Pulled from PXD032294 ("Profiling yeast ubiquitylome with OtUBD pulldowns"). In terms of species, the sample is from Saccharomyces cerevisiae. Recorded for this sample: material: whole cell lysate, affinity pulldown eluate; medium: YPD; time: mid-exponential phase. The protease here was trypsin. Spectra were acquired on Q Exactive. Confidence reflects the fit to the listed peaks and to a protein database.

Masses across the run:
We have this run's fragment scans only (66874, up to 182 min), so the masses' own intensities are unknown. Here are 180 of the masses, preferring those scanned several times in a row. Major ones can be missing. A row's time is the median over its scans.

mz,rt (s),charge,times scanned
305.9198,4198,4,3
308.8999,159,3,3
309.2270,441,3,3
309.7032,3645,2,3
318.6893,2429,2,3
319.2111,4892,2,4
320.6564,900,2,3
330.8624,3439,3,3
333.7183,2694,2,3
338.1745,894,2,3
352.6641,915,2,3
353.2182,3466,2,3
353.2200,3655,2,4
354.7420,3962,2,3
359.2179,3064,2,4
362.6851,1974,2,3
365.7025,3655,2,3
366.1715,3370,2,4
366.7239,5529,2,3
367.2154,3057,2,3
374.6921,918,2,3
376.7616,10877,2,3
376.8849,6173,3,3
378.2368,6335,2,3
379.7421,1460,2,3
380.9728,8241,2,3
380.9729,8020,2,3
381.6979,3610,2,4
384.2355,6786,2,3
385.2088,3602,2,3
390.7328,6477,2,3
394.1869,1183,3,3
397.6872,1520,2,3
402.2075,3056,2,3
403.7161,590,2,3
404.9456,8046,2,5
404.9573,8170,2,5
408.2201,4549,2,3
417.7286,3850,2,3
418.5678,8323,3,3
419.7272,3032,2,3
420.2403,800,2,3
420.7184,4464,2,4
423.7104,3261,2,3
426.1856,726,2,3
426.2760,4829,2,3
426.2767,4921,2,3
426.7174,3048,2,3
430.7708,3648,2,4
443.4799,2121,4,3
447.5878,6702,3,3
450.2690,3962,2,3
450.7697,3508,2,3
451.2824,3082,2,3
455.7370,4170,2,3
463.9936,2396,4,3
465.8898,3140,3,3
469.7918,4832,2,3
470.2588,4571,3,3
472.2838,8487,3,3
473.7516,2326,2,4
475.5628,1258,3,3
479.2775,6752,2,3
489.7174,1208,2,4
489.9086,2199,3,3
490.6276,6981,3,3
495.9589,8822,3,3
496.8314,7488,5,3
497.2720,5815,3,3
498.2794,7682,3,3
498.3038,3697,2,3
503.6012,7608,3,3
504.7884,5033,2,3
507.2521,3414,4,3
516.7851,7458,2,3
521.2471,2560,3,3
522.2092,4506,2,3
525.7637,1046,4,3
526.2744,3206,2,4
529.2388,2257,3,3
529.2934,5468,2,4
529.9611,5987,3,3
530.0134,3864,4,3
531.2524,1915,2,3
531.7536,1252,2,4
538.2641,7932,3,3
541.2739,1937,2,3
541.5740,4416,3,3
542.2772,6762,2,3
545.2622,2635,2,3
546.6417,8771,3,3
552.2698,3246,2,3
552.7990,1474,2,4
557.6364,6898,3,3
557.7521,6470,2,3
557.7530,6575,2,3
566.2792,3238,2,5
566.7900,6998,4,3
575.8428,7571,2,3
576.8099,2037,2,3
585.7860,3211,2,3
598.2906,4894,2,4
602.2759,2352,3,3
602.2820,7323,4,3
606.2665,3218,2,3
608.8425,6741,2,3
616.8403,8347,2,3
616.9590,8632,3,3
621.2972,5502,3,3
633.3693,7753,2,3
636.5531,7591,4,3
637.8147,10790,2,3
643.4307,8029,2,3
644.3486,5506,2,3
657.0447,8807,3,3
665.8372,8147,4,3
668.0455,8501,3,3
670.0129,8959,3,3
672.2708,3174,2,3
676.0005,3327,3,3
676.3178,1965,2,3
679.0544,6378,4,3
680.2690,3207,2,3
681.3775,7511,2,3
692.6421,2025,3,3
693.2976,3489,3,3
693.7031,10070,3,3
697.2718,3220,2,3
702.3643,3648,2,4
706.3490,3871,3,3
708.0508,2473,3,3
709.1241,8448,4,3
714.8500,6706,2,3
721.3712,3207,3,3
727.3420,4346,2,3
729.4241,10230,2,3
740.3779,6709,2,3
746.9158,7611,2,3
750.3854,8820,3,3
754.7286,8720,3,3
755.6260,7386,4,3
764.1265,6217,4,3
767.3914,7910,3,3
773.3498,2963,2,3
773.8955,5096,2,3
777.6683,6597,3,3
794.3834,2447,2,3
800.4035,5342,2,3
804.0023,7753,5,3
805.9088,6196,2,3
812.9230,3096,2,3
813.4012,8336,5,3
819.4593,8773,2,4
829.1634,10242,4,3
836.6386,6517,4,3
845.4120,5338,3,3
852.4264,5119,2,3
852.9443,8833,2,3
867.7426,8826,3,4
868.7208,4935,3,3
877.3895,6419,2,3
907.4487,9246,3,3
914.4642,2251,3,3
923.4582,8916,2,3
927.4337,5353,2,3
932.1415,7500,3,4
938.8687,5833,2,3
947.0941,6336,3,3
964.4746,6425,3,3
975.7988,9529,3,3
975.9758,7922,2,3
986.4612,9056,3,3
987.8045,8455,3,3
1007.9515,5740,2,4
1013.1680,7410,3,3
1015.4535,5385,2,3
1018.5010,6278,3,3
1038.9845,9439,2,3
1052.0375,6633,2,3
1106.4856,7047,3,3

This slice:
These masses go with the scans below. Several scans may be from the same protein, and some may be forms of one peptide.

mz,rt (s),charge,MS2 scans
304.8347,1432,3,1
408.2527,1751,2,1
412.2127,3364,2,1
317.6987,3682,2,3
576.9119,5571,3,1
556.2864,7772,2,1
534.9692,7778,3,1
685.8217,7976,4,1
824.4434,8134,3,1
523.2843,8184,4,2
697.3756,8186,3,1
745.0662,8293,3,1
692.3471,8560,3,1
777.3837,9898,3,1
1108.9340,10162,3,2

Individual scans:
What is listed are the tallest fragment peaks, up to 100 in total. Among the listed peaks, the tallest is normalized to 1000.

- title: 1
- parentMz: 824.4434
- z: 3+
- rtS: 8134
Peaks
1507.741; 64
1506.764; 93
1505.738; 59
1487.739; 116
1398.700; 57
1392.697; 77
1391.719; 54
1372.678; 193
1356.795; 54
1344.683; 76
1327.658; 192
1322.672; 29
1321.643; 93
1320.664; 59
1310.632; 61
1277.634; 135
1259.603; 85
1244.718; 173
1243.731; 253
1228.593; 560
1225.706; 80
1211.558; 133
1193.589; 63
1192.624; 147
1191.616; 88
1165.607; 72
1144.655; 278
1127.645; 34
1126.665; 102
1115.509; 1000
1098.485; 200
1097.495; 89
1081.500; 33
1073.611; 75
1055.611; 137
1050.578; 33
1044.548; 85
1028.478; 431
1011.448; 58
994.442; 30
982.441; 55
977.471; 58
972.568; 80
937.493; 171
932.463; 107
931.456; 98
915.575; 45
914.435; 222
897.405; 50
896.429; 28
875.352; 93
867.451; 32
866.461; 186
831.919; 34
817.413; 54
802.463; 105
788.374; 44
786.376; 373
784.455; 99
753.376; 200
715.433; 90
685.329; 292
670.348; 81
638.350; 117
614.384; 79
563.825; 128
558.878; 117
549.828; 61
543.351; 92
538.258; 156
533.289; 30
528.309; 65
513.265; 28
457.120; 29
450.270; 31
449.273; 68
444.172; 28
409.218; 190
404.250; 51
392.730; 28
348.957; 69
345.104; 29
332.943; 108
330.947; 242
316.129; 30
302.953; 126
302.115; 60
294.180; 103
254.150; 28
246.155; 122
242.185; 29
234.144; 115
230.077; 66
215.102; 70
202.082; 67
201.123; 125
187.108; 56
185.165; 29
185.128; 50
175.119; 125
Labelled peaks:
| m/z | ion |
|---|---|
| 1115.509 | y9 |
| 1228.593 | y10 |
| 1028.478 | y8 |
| 786.376 | y6 |
| 685.329 | y5 |
| 1144.655 | b12 |
| 1243.731 | b13 |
| 914.435 | y7 |
| 1098.485 | y9-NH3 |
| 1327.658 | y11 |
| 409.218 | y3 |
| 538.258 | y4 |
| 1055.611 | b11-H2O |
| 1211.558 | y10-NH3 |
| 563.825 | b12-H2O^2+ |
| 201.123 | SI internal |
| 175.119 | y1 |
| 246.155 | y2 |
| 802.463 | b8 |
| 784.455 | b8-H2O |
| 543.351 | b5 |
| 715.433 | b7 |
| 1097.495 | y9-H2O |
| 972.568 | b10 |
| 1225.706 | b13-H2O |
| 614.384 | b6 |
| 1073.611 | b11 |
| 449.273 | b9-H2O^2+ |
| 202.082 | SN internal |
| 528.309 | b11-H2O^2+ |
| 1310.632 | y11-NH3 |
| 1011.448 | y8-NH3 |
| 1398.700 | y12 |
| 1356.795 | b14 |
| 185.128 | IA internal |
| 897.405 | y7-NH3 |
| 242.185 | b2 |
| 392.730 | b8-H2O^2+ |
| 896.429 | y7-H2O |
Call: KITSIATSLGTAVISNQTFEYAR
Conf.: 99%
Source protein: Catabolic L-serine/threonine dehydratase (CHA1, P25379)

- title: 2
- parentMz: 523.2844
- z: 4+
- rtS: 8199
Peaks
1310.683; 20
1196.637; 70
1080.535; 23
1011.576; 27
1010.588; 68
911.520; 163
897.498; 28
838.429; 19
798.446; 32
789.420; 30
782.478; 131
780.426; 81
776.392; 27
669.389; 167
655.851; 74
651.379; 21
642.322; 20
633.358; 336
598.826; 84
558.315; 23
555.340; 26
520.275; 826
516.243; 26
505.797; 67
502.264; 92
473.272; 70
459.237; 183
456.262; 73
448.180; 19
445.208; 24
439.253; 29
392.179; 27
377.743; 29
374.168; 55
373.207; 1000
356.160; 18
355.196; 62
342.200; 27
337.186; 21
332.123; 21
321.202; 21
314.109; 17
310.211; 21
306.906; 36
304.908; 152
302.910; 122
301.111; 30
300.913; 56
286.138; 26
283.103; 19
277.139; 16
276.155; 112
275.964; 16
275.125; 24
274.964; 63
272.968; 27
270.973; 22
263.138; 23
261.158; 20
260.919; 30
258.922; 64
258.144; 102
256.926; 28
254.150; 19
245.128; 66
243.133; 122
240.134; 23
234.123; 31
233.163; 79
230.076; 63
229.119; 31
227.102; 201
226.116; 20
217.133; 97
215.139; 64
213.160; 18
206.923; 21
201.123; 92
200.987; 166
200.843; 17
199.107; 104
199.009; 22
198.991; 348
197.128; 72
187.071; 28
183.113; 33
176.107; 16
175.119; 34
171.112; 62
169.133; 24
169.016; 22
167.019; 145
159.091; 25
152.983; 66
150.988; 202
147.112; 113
Labelled peaks:
| m/z | ion |
|---|---|
| 373.207 | y3 |
| 520.275 | y4 |
| 633.358 | y5 |
| 227.102 | PE internal |
| 459.237 | y16^4+ |
| 669.389 | b6 |
| 911.520 | b8 |
| 782.478 | b7 |
| 243.133 | IE internal |
| 147.112 | y1 |
| 276.155 | y2 |
| 199.107 | TP internal |
| 258.144 | y2-H2O |
| 217.133 | FP-CO internal |
| 201.123 | EV-CO internal |
| 502.264 | y4-H2O |
| 598.826 | b11^2+ |
| 780.426 | y6 |
| 233.163 | FI-CO internal |
| 655.851 | b12^2+ |
| 456.262 | b8^2+ |
| 197.128 | PV internal |
| 1196.637 | b11 |
| 473.272 | b4 |
| 1010.588 | b9 |
| 505.797 | b9^2+ |
| 245.128 | FP internal |
| 215.139 | IE-CO internal |
| 230.076 | DN internal |
| 171.112 | VA internal |
| 355.196 | b3-NH3 |
| 374.168 | FPE internal |
| 229.119 | EV internal |
| 301.111 | ADN internal |
| 439.253 | PVIE internal |
| 187.071 | AD internal |
| 342.200 | VIE internal |
| 286.138 | VAD internal |
| 169.133 | PV-CO internal |
| 1080.535 | y9 |
| 310.211 | PVI internal |
| 651.379 | b6-H2O |
| 261.158 | FI internal |
| 1310.683 | b12 |
| 448.180 | ADNF internal |
| 356.160 | FPE-H2O internal |
| 213.160 | VI internal |
Call: KKDTPVIEVADNFIFPEK
Conf.: 99%
Source protein: Catabolic L-serine/threonine dehydratase (CHA1, P25379)

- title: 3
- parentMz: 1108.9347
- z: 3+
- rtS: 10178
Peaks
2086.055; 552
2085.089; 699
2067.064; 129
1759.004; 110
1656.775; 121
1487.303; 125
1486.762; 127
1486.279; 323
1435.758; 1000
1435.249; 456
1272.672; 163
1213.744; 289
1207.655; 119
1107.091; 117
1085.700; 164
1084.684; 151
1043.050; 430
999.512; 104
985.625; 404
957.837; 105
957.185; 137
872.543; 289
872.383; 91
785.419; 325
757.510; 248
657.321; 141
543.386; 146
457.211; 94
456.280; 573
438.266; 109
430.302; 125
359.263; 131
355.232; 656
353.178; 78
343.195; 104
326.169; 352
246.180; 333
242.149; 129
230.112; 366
Labelled peaks: no ion series assigned
Call: no peptide assigned

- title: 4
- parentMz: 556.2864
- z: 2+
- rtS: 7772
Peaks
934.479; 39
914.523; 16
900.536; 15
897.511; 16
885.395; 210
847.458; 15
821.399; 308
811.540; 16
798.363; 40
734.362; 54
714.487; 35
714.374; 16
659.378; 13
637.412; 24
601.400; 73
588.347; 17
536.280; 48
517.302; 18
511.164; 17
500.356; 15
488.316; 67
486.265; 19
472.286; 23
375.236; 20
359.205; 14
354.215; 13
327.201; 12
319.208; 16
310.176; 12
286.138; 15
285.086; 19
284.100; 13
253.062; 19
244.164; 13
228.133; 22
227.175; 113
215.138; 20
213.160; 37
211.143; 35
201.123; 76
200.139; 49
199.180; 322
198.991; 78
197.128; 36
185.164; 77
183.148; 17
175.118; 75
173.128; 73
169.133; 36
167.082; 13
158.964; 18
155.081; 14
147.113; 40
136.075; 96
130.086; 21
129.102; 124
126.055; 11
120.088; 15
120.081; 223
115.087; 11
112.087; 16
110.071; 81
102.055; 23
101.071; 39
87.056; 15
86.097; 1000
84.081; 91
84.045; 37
Labelled peaks:
| m/z | ion |
|---|---|
| 86.097 | imm L/I |
| 199.180 | a2 |
| 821.399 | y7-CH4SO |
| 885.395 | y7 |
| 227.175 | b2 |
| 201.123 | LS internal |
| 175.118 | y1 |
| 173.128 | LS-CO internal |
| 734.362 | y6-CH4SO |
| 536.280 | y4 |
| 798.363 | y6 |
| 934.479 | y8-CH4SO |
| 197.128 | LT-H2O internal |
| 472.286 | y4-CH4SO |
| 215.138 | LT internal |
| 112.087 | imm R-NH3 |
Call: ILSC[Methylthio]LTM[Oxidation]LR
Conf.: 90%
Source protein: Protein SDA1 (SDA1, P53313)

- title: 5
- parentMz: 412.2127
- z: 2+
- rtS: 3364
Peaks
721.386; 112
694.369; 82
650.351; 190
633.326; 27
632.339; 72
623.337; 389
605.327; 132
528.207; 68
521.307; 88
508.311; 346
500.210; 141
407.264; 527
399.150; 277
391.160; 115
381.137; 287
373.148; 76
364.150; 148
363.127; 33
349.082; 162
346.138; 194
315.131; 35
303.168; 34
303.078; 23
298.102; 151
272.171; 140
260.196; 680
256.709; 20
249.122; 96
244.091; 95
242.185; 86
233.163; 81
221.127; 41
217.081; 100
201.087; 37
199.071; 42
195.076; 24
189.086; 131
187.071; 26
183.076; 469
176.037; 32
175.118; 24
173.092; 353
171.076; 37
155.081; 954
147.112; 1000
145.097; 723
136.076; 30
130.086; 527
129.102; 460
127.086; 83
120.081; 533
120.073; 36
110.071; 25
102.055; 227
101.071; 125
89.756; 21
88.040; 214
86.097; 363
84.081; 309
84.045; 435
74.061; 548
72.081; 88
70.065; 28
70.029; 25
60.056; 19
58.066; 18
Labelled peaks:
| m/z | ion |
|---|---|
| 147.112 | y1 |
| 260.196 | y2 |
| 74.061 | imm T |
| 120.081 | imm F |
| 407.264 | y3 |
| 130.086 | y1-NH3 |
| 183.076 | b2-H2O |
| 129.102 | y1-H2O |
| 84.045 | imm E-H2O |
| 623.337 | y5 |
| 86.097 | imm L/I |
| 173.092 | a2 |
| 508.311 | y4 |
| 84.081 | imm K-NH3 |
| 399.150 | b4-H2O |
| 102.055 | a1 |
| 88.040 | imm D |
| 346.138 | DTF-H2O internal |
| 298.102 | b3-H2O |
| 364.150 | DTF internal |
| 605.327 | y5-H2O |
| 189.086 | DT-CO internal |
| 217.081 | DT internal |
| 249.122 | TF internal |
| 242.185 | y2-H2O |
| 694.369 | y6 |
| 199.071 | DT-H2O internal |
| 221.127 | TF-CO internal |
| 201.087 | b2 |
| 303.168 | y5-H2O^2+ |
| 187.071 | AD internal |
Call: EADTFLK
Conf.: 99%
Source protein: Catabolic L-serine/threonine dehydratase (CHA1, P25379)

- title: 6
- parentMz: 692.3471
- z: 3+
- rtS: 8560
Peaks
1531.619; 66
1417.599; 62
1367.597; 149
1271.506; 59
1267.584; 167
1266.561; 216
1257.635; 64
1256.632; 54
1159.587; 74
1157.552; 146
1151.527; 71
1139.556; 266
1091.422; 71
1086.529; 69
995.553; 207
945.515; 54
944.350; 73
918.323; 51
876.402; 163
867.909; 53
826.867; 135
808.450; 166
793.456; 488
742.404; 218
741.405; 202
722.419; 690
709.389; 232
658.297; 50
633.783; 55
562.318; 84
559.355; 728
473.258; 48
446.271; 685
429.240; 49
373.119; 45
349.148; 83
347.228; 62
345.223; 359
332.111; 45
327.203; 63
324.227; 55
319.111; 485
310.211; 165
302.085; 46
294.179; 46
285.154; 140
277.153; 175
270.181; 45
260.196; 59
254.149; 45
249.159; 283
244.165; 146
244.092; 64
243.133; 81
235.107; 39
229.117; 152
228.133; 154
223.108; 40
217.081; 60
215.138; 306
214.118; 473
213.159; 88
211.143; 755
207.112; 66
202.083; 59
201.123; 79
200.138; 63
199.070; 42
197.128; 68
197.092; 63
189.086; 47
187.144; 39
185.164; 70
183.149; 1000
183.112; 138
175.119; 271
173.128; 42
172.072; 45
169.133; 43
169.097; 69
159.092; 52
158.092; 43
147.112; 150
Labelled peaks:
| m/z | ion |
|---|---|
| 183.149 | a2 |
| 211.143 | b2 |
| 709.389 | y6 |
| 1266.561 | y11 |
| 1267.584 | b12 |
| 808.450 | y7 |
| 310.211 | PIV internal |
| 876.402 | y16^2+ |
| 147.112 | y1 |
| 1367.597 | y12 |
| 826.867 | y15^2+ |
| 562.318 | y5 |
| 1151.527 | y10 |
| 347.228 | y3 |
| 260.196 | y2 |
| 324.227 | b3 |
| 633.783 | y11^2+ |
| 945.515 | y8 |
| 867.909 | y16-NH3^2+ |
| 473.258 | y8^2+ |
| 270.181 | IVG internal |
Call: IPIVGVETN[Deamidated]GC[Methylthio]HVFNTSLK
Conf.: 99%
Source protein: Catabolic L-serine/threonine dehydratase (CHA1, P25379)

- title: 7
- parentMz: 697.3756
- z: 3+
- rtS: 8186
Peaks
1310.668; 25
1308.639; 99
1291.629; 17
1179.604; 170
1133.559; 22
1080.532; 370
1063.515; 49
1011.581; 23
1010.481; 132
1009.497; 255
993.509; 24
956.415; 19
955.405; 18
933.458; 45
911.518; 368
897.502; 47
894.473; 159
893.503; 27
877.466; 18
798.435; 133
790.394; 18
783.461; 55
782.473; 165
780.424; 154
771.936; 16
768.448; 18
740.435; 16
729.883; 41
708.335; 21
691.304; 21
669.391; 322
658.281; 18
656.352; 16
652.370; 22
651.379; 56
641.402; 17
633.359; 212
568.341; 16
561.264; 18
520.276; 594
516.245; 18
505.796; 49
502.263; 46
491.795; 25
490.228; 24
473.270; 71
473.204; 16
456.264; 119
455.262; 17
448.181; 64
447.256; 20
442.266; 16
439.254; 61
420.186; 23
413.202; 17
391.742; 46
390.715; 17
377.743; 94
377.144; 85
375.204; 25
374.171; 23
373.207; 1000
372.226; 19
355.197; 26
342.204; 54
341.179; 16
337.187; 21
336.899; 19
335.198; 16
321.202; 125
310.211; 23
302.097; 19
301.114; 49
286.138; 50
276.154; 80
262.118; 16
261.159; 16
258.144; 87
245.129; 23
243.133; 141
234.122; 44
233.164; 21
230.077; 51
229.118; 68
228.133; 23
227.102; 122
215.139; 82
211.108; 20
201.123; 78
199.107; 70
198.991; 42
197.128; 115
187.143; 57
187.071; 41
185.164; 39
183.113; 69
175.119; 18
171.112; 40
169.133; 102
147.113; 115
Same neutral mass as scan 2, at another charge and at about the same time. The peaks in common include scan 2's b9^2+, y1, y2, y3, y4, y5, y6 and y9.
Labelled peaks:
| m/z | ion |
|---|---|
| 373.207 | y3 |
| 520.276 | y4 |
| 1080.532 | y9 |
| 911.518 | b8 |
| 669.391 | b6 |
| 1009.497 | y8 |
| 633.359 | y5 |
| 1179.604 | y10 |
| 782.473 | b7 |
| 894.473 | y7 |
| 780.424 | y6 |
| 243.133 | IE internal |
| 227.102 | PE internal |
| 456.264 | b8^2+ |
| 147.113 | y1 |
| 197.128 | PV internal |
| 169.133 | PV-CO internal |
| 1308.639 | y11 |
| 258.144 | y2-H2O |
| 377.144 | DNF internal |
| 215.139 | IE-CO internal |
| 276.154 | y2 |
| 201.123 | EV-CO internal |
| 473.270 | b4 |
| 199.107 | TP internal |
| 229.118 | EV internal |
| 448.181 | ADNF internal |
| 439.254 | PVIE internal |
| 651.379 | b6-H2O |
| 342.204 | VIE internal |
| 230.077 | DN internal |
| 286.138 | VAD internal |
| 1063.515 | y9-NH3 |
| 505.796 | b9^2+ |
| 301.114 | ADN internal |
| 502.263 | y4-H2O |
| 391.742 | b7^2+ |
| 234.122 | NF-CO internal |
| 187.071 | AD internal |
| 171.112 | VA internal |
| 893.503 | b8-H2O |
| 355.197 | b3-NH3 |
| 375.204 | NFI internal |
| 490.228 | DNFI internal |
| 310.211 | PVI internal |
| 228.133 | b4-H2O^2+ |
| 374.171 | FPE internal |
| 245.129 | FP internal |
| 652.370 | b6-NH3 |
| 233.164 | FI-CO internal |
| 211.108 | EV-H2O internal |
| 447.256 | b8-H2O^2+ |
| 372.226 | b3 |
| 390.715 | y6^2+ |
| 1291.629 | y11-NH3 |
| 413.202 | DTPV internal |
| 455.262 | b4-H2O |
| 261.159 | FI internal |
| 262.118 | NF internal |
| 335.198 | b6^2+ |
Call: KKDTPVIEVADNFIFPEK
Conf.: 99%
Source protein: Catabolic L-serine/threonine dehydratase (CHA1, P25379)

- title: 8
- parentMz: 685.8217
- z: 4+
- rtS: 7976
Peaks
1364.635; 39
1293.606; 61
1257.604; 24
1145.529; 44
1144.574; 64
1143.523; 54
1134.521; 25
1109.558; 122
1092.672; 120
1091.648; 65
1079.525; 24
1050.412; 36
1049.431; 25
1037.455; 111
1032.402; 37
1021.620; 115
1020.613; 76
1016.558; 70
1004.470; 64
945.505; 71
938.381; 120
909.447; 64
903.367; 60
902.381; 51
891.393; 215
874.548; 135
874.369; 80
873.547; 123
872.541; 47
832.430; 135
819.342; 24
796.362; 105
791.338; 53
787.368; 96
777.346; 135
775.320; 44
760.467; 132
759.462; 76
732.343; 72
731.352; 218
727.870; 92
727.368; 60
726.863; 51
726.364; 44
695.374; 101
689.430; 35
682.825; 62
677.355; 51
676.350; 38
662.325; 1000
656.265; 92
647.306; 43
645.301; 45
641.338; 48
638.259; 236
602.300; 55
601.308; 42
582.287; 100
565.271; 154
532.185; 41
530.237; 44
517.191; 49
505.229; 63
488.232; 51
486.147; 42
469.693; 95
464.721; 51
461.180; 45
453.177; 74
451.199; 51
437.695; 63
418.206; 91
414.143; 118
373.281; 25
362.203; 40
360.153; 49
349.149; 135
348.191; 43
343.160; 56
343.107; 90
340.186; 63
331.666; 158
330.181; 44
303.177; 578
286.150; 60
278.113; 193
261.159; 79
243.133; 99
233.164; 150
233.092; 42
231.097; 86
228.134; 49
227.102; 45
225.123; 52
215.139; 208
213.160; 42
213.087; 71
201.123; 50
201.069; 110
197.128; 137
Labelled peaks:
| m/z | ion |
|---|---|
| 731.352 | y14^2+ |
| 832.430 | y7 |
| 938.381 | b7 |
| 1037.455 | b8 |
| 695.374 | y6 |
| 582.287 | y5 |
| 787.368 | y15-NH3^2+ |
| 469.693 | b7^2+ |
| 945.505 | y8 |
| 1016.558 | y9 |
| 682.825 | y13^2+ |
| 1293.606 | y12 |
| 791.338 | b6 |
| 677.355 | y6-H2O |
| 461.180 | b7-NH3^2+ |
| 530.237 | b4 |
| 647.306 | y12^2+ |
| 348.191 | y6^2+ |
| 362.203 | y3 |
| 1364.635 | y13 |
Call: YTHQFNM[Oxidation]VIEPAC[Methylthio]GAALHLGYNTK
Conf.: 99%
Source protein: Catabolic L-serine/threonine dehydratase (CHA1, P25379)

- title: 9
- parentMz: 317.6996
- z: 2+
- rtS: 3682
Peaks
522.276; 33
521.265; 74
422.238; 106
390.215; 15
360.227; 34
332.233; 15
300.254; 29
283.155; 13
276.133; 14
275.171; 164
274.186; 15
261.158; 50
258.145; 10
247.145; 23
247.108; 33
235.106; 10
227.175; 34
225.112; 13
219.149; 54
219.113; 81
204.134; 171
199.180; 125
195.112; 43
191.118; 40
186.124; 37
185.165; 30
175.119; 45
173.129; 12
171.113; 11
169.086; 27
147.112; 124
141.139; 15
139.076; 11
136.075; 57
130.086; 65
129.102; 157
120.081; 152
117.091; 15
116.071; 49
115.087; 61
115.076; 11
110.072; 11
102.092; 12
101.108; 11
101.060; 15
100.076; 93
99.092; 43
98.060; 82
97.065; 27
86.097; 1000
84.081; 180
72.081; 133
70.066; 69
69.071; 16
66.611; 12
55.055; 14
Labelled peaks: no ion series assigned
Call: unknown

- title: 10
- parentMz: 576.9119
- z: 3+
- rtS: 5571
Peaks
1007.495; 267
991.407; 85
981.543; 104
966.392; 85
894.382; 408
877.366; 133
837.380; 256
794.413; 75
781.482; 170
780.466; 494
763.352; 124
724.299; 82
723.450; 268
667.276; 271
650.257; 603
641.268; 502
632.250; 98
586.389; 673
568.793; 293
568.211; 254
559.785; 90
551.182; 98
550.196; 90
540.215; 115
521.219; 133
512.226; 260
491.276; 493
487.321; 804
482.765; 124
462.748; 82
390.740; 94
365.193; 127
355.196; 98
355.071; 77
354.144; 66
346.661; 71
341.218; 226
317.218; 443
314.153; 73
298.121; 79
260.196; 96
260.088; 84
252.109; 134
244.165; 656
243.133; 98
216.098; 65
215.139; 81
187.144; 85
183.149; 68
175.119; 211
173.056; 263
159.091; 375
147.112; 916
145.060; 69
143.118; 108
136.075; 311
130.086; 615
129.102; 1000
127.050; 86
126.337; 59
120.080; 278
Labelled peaks: no ion series assigned
Call: unassigned

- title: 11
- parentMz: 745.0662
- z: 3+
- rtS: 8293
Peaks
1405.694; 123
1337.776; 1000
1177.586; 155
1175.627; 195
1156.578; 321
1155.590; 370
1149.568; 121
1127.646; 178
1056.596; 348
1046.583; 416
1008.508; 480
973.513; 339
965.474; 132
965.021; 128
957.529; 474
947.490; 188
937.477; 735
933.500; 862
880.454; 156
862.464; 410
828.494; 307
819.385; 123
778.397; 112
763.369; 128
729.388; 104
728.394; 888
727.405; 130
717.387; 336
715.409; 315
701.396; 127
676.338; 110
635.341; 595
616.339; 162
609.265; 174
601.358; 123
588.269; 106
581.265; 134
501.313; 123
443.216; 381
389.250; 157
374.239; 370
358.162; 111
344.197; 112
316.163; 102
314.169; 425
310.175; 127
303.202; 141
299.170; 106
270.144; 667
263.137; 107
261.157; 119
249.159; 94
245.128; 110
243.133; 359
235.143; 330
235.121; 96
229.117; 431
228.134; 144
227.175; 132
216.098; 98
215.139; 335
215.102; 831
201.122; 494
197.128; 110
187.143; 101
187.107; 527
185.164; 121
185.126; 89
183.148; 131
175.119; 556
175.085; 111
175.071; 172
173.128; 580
Labelled peaks:
| m/z | ion |
|---|---|
| 1337.776 | y13 |
| 270.144 | b3-H2O |
| 957.529 | y9 |
| 374.239 | y4 |
| 1056.596 | y10 |
| 973.513 | y18^2+ |
| 715.409 | y7 |
| 828.494 | y8 |
| 1127.646 | y11 |
| 175.071 | b2 |
| 1177.586 | b11 |
| 228.134 | AGV internal |
| 303.202 | y3 |
| 965.021 | y18-NH3^2+ |
| 601.358 | y6 |
| 1405.694 | b13 |
| 358.162 | IED internal |
| 299.170 | NIA internal |
Call: SSIEDLNHPLAVEINNIAGVK
Conf.: 99%
Source protein: tRNA wybutosine-synthesizing protein 2 (TRM12, Q04235)

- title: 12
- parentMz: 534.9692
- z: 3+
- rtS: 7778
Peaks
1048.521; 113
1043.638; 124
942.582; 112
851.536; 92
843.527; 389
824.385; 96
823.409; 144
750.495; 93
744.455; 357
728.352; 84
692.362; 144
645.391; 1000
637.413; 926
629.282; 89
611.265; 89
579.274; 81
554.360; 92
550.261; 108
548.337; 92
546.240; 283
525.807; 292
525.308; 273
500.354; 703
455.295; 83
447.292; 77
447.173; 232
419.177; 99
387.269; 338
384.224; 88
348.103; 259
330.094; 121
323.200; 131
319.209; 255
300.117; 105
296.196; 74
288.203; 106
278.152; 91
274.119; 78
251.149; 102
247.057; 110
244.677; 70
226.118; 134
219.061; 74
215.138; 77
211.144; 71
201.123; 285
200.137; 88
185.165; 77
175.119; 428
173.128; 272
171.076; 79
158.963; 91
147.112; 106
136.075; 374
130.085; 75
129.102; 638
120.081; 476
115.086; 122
Labelled peaks:
| m/z | ion |
|---|---|
| 645.391 | y6 |
| 129.102 | y1-H2O |
| 843.527 | y8 |
| 744.455 | y7 |
| 201.123 | b2 |
| 546.240 | PC[Methylthio]TVV internal |
| 173.128 | a2 |
| 348.103 | PC[Methylthio]T internal |
| 447.173 | SLPC[Methylthio] internal |
| 323.200 | y6^2+ |
| 1043.638 | y10 |
| 330.094 | PC[Methylthio]T-H2O internal |
| 942.582 | y9 |
| 147.112 | y1 |
| 548.337 | y5 |
| 447.292 | y4 |
| 130.085 | y1-NH3 |
| 296.196 | b3-H2O |
Call: LSLPC[Methylthio]TVVVPTATKK
Conf.: 99%
Source protein: Catabolic L-serine/threonine dehydratase (CHA1, P25379)

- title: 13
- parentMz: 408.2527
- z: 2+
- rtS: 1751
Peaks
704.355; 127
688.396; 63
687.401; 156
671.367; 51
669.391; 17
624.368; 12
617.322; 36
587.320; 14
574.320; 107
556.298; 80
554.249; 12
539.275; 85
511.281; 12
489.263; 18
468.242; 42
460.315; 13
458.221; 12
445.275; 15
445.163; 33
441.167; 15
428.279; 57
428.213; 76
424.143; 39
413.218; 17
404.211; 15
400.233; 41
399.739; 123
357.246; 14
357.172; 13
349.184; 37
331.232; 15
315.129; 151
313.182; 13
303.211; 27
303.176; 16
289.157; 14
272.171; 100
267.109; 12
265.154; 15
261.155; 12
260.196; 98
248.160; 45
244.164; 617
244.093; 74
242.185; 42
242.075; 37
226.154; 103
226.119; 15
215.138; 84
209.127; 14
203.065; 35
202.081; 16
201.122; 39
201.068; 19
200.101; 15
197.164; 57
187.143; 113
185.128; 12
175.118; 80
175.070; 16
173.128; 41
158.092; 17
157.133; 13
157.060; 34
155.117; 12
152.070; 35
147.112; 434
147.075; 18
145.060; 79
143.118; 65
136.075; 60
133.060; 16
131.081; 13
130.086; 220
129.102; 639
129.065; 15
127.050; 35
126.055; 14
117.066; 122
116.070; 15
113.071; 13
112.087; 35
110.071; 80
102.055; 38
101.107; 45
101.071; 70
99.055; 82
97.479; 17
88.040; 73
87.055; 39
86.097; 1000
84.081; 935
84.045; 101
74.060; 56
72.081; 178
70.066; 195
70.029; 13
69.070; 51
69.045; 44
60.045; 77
Labelled peaks:
| m/z | ion |
|---|---|
| 86.097 | imm L/I |
| 84.081 | imm K-NH3 |
| 129.102 | y1-H2O |
| 147.112 | y1 |
| 130.086 | y1-NH3 |
| 687.401 | y6 |
| 315.129 | ENA internal |
| 399.739 | prec-NH3^2+ |
| 574.320 | y5 |
| 84.045 | imm E-H2O |
| 260.196 | y2 |
| 539.275 | b5-NH3 |
| 428.213 | LENA internal |
| 101.107 | a1 |
| 242.185 | b2 |
| 468.242 | b4-NH3 |
| 87.055 | imm N |
| 102.055 | imm E |
| 669.391 | b6 |
| 445.275 | y4 |
| 331.232 | y3 |
Call: KLENAIK
Conf.: 98%
Source protein: Protein SDA1 (SDA1, P53313) (or a close relative)

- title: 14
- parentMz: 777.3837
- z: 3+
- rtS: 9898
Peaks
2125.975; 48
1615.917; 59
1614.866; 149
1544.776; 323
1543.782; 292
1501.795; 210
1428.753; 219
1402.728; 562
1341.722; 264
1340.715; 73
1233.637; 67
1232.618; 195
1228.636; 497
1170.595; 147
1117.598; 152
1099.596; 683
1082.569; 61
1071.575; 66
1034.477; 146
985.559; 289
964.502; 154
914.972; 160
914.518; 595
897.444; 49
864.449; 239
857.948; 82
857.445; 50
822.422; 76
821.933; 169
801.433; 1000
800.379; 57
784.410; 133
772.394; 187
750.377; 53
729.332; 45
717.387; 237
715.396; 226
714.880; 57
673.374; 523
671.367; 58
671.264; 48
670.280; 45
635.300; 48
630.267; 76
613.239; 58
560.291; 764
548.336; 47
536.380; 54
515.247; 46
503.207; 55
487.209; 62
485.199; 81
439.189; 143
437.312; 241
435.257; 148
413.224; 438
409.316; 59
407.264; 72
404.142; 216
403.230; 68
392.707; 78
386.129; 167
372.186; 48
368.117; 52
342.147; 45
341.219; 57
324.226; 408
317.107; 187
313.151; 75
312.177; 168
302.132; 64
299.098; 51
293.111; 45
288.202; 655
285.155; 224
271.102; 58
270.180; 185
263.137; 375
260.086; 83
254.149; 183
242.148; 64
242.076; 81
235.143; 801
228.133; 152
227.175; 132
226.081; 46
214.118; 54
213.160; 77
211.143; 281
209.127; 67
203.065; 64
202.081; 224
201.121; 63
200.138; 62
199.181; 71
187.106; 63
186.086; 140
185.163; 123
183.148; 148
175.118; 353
Labelled peaks: no ion series assigned
Call: no confident match

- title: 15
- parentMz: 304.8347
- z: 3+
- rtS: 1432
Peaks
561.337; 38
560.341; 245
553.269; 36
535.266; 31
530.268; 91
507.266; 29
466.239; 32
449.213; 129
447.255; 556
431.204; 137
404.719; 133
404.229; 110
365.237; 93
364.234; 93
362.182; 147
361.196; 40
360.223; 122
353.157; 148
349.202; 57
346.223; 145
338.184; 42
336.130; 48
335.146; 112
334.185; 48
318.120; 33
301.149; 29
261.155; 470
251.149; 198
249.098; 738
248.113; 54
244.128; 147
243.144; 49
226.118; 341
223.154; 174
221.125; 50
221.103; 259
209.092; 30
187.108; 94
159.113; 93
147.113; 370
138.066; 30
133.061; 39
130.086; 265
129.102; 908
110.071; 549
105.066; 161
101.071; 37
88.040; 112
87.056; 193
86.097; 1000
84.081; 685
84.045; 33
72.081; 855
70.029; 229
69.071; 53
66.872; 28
Labelled peaks:
| m/z | ion |
|---|---|
| 86.097 | imm L/I |
| 129.102 | y1-H2O |
| 72.081 | imm V |
| 84.081 | imm K-NH3 |
| 447.255 | y4 |
| 110.071 | imm H |
| 261.155 | y2 |
| 147.113 | y1 |
| 130.086 | y1-NH3 |
| 560.341 | y5 |
| 251.149 | HI internal |
| 87.056 | imm N |
| 223.154 | HI-CO internal |
| 353.157 | b3 |
| 244.128 | y2-NH3 |
| 404.719 | y7-NH3^2+ |
| 449.213 | b4-NH3 |
| 360.223 | y3 |
| 335.146 | b3-H2O |
| 404.229 | y7-H2O^2+ |
| 187.108 | SV internal |
| 159.113 | SV-CO internal |
| 349.202 | y6^2+ |
| 243.144 | y2-H2O |
| 336.130 | b3-NH3 |
| 338.184 | HIS internal |
| 101.071 | imm Q |
| 553.269 | b5 |
| 84.045 | imm Q-NH3 |
| 466.239 | b4 |
| 535.266 | b5-H2O |
| 301.149 | SVN internal |
Call: SQHISVNK
Conf.: 99%
Source protein: Catabolic L-serine/threonine dehydratase (CHA1, P25379)

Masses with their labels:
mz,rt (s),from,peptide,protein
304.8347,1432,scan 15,SQHISVNK,CHA1
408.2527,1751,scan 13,KLENAIK,SDA1 (or a close relative)
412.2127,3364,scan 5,EADTFLK,CHA1
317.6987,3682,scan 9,not assigned,-
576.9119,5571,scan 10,not assigned,-
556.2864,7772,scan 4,ILSC[Methylthio]LTM[Oxidation]LR,SDA1
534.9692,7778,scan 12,LSLPC[Methylthio]TVVVPTATKK,CHA1
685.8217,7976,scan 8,YTHQFNM[Oxidation]VIEPAC[Methylthio]GAALHLGYNTK,CHA1
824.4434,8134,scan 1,KITSIATSLGTAVISNQTFEYAR,CHA1
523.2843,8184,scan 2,KKDTPVIEVADNFIFPEK,CHA1
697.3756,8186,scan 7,KKDTPVIEVADNFIFPEK,CHA1
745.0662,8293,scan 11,SSIEDLNHPLAVEINNIAGVK,TRM12
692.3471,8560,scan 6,IPIVGVETN[Deamidated]GC[Methylthio]HVFNTSLK,CHA1
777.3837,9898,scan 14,not assigned,-
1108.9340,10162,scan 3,not assigned,-

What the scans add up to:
- Scans 1, 2, 5, 6, 7, 8, 12 and 15: 7 peptides of Catabolic L-serine/threonine dehydratase (CHA1, P25379). These scans cover residues 81-95, 117-123, 165-172, 202-220, 229-251, 272-295 and 335-352 of its 360 residues.
- Scans 4 and 13: 2 peptides of Protein SDA1 (SDA1, P53313). These scans cover residues 131-139 and 305-311 of its 767 residues. 1 of the peptides could also come from a close relative.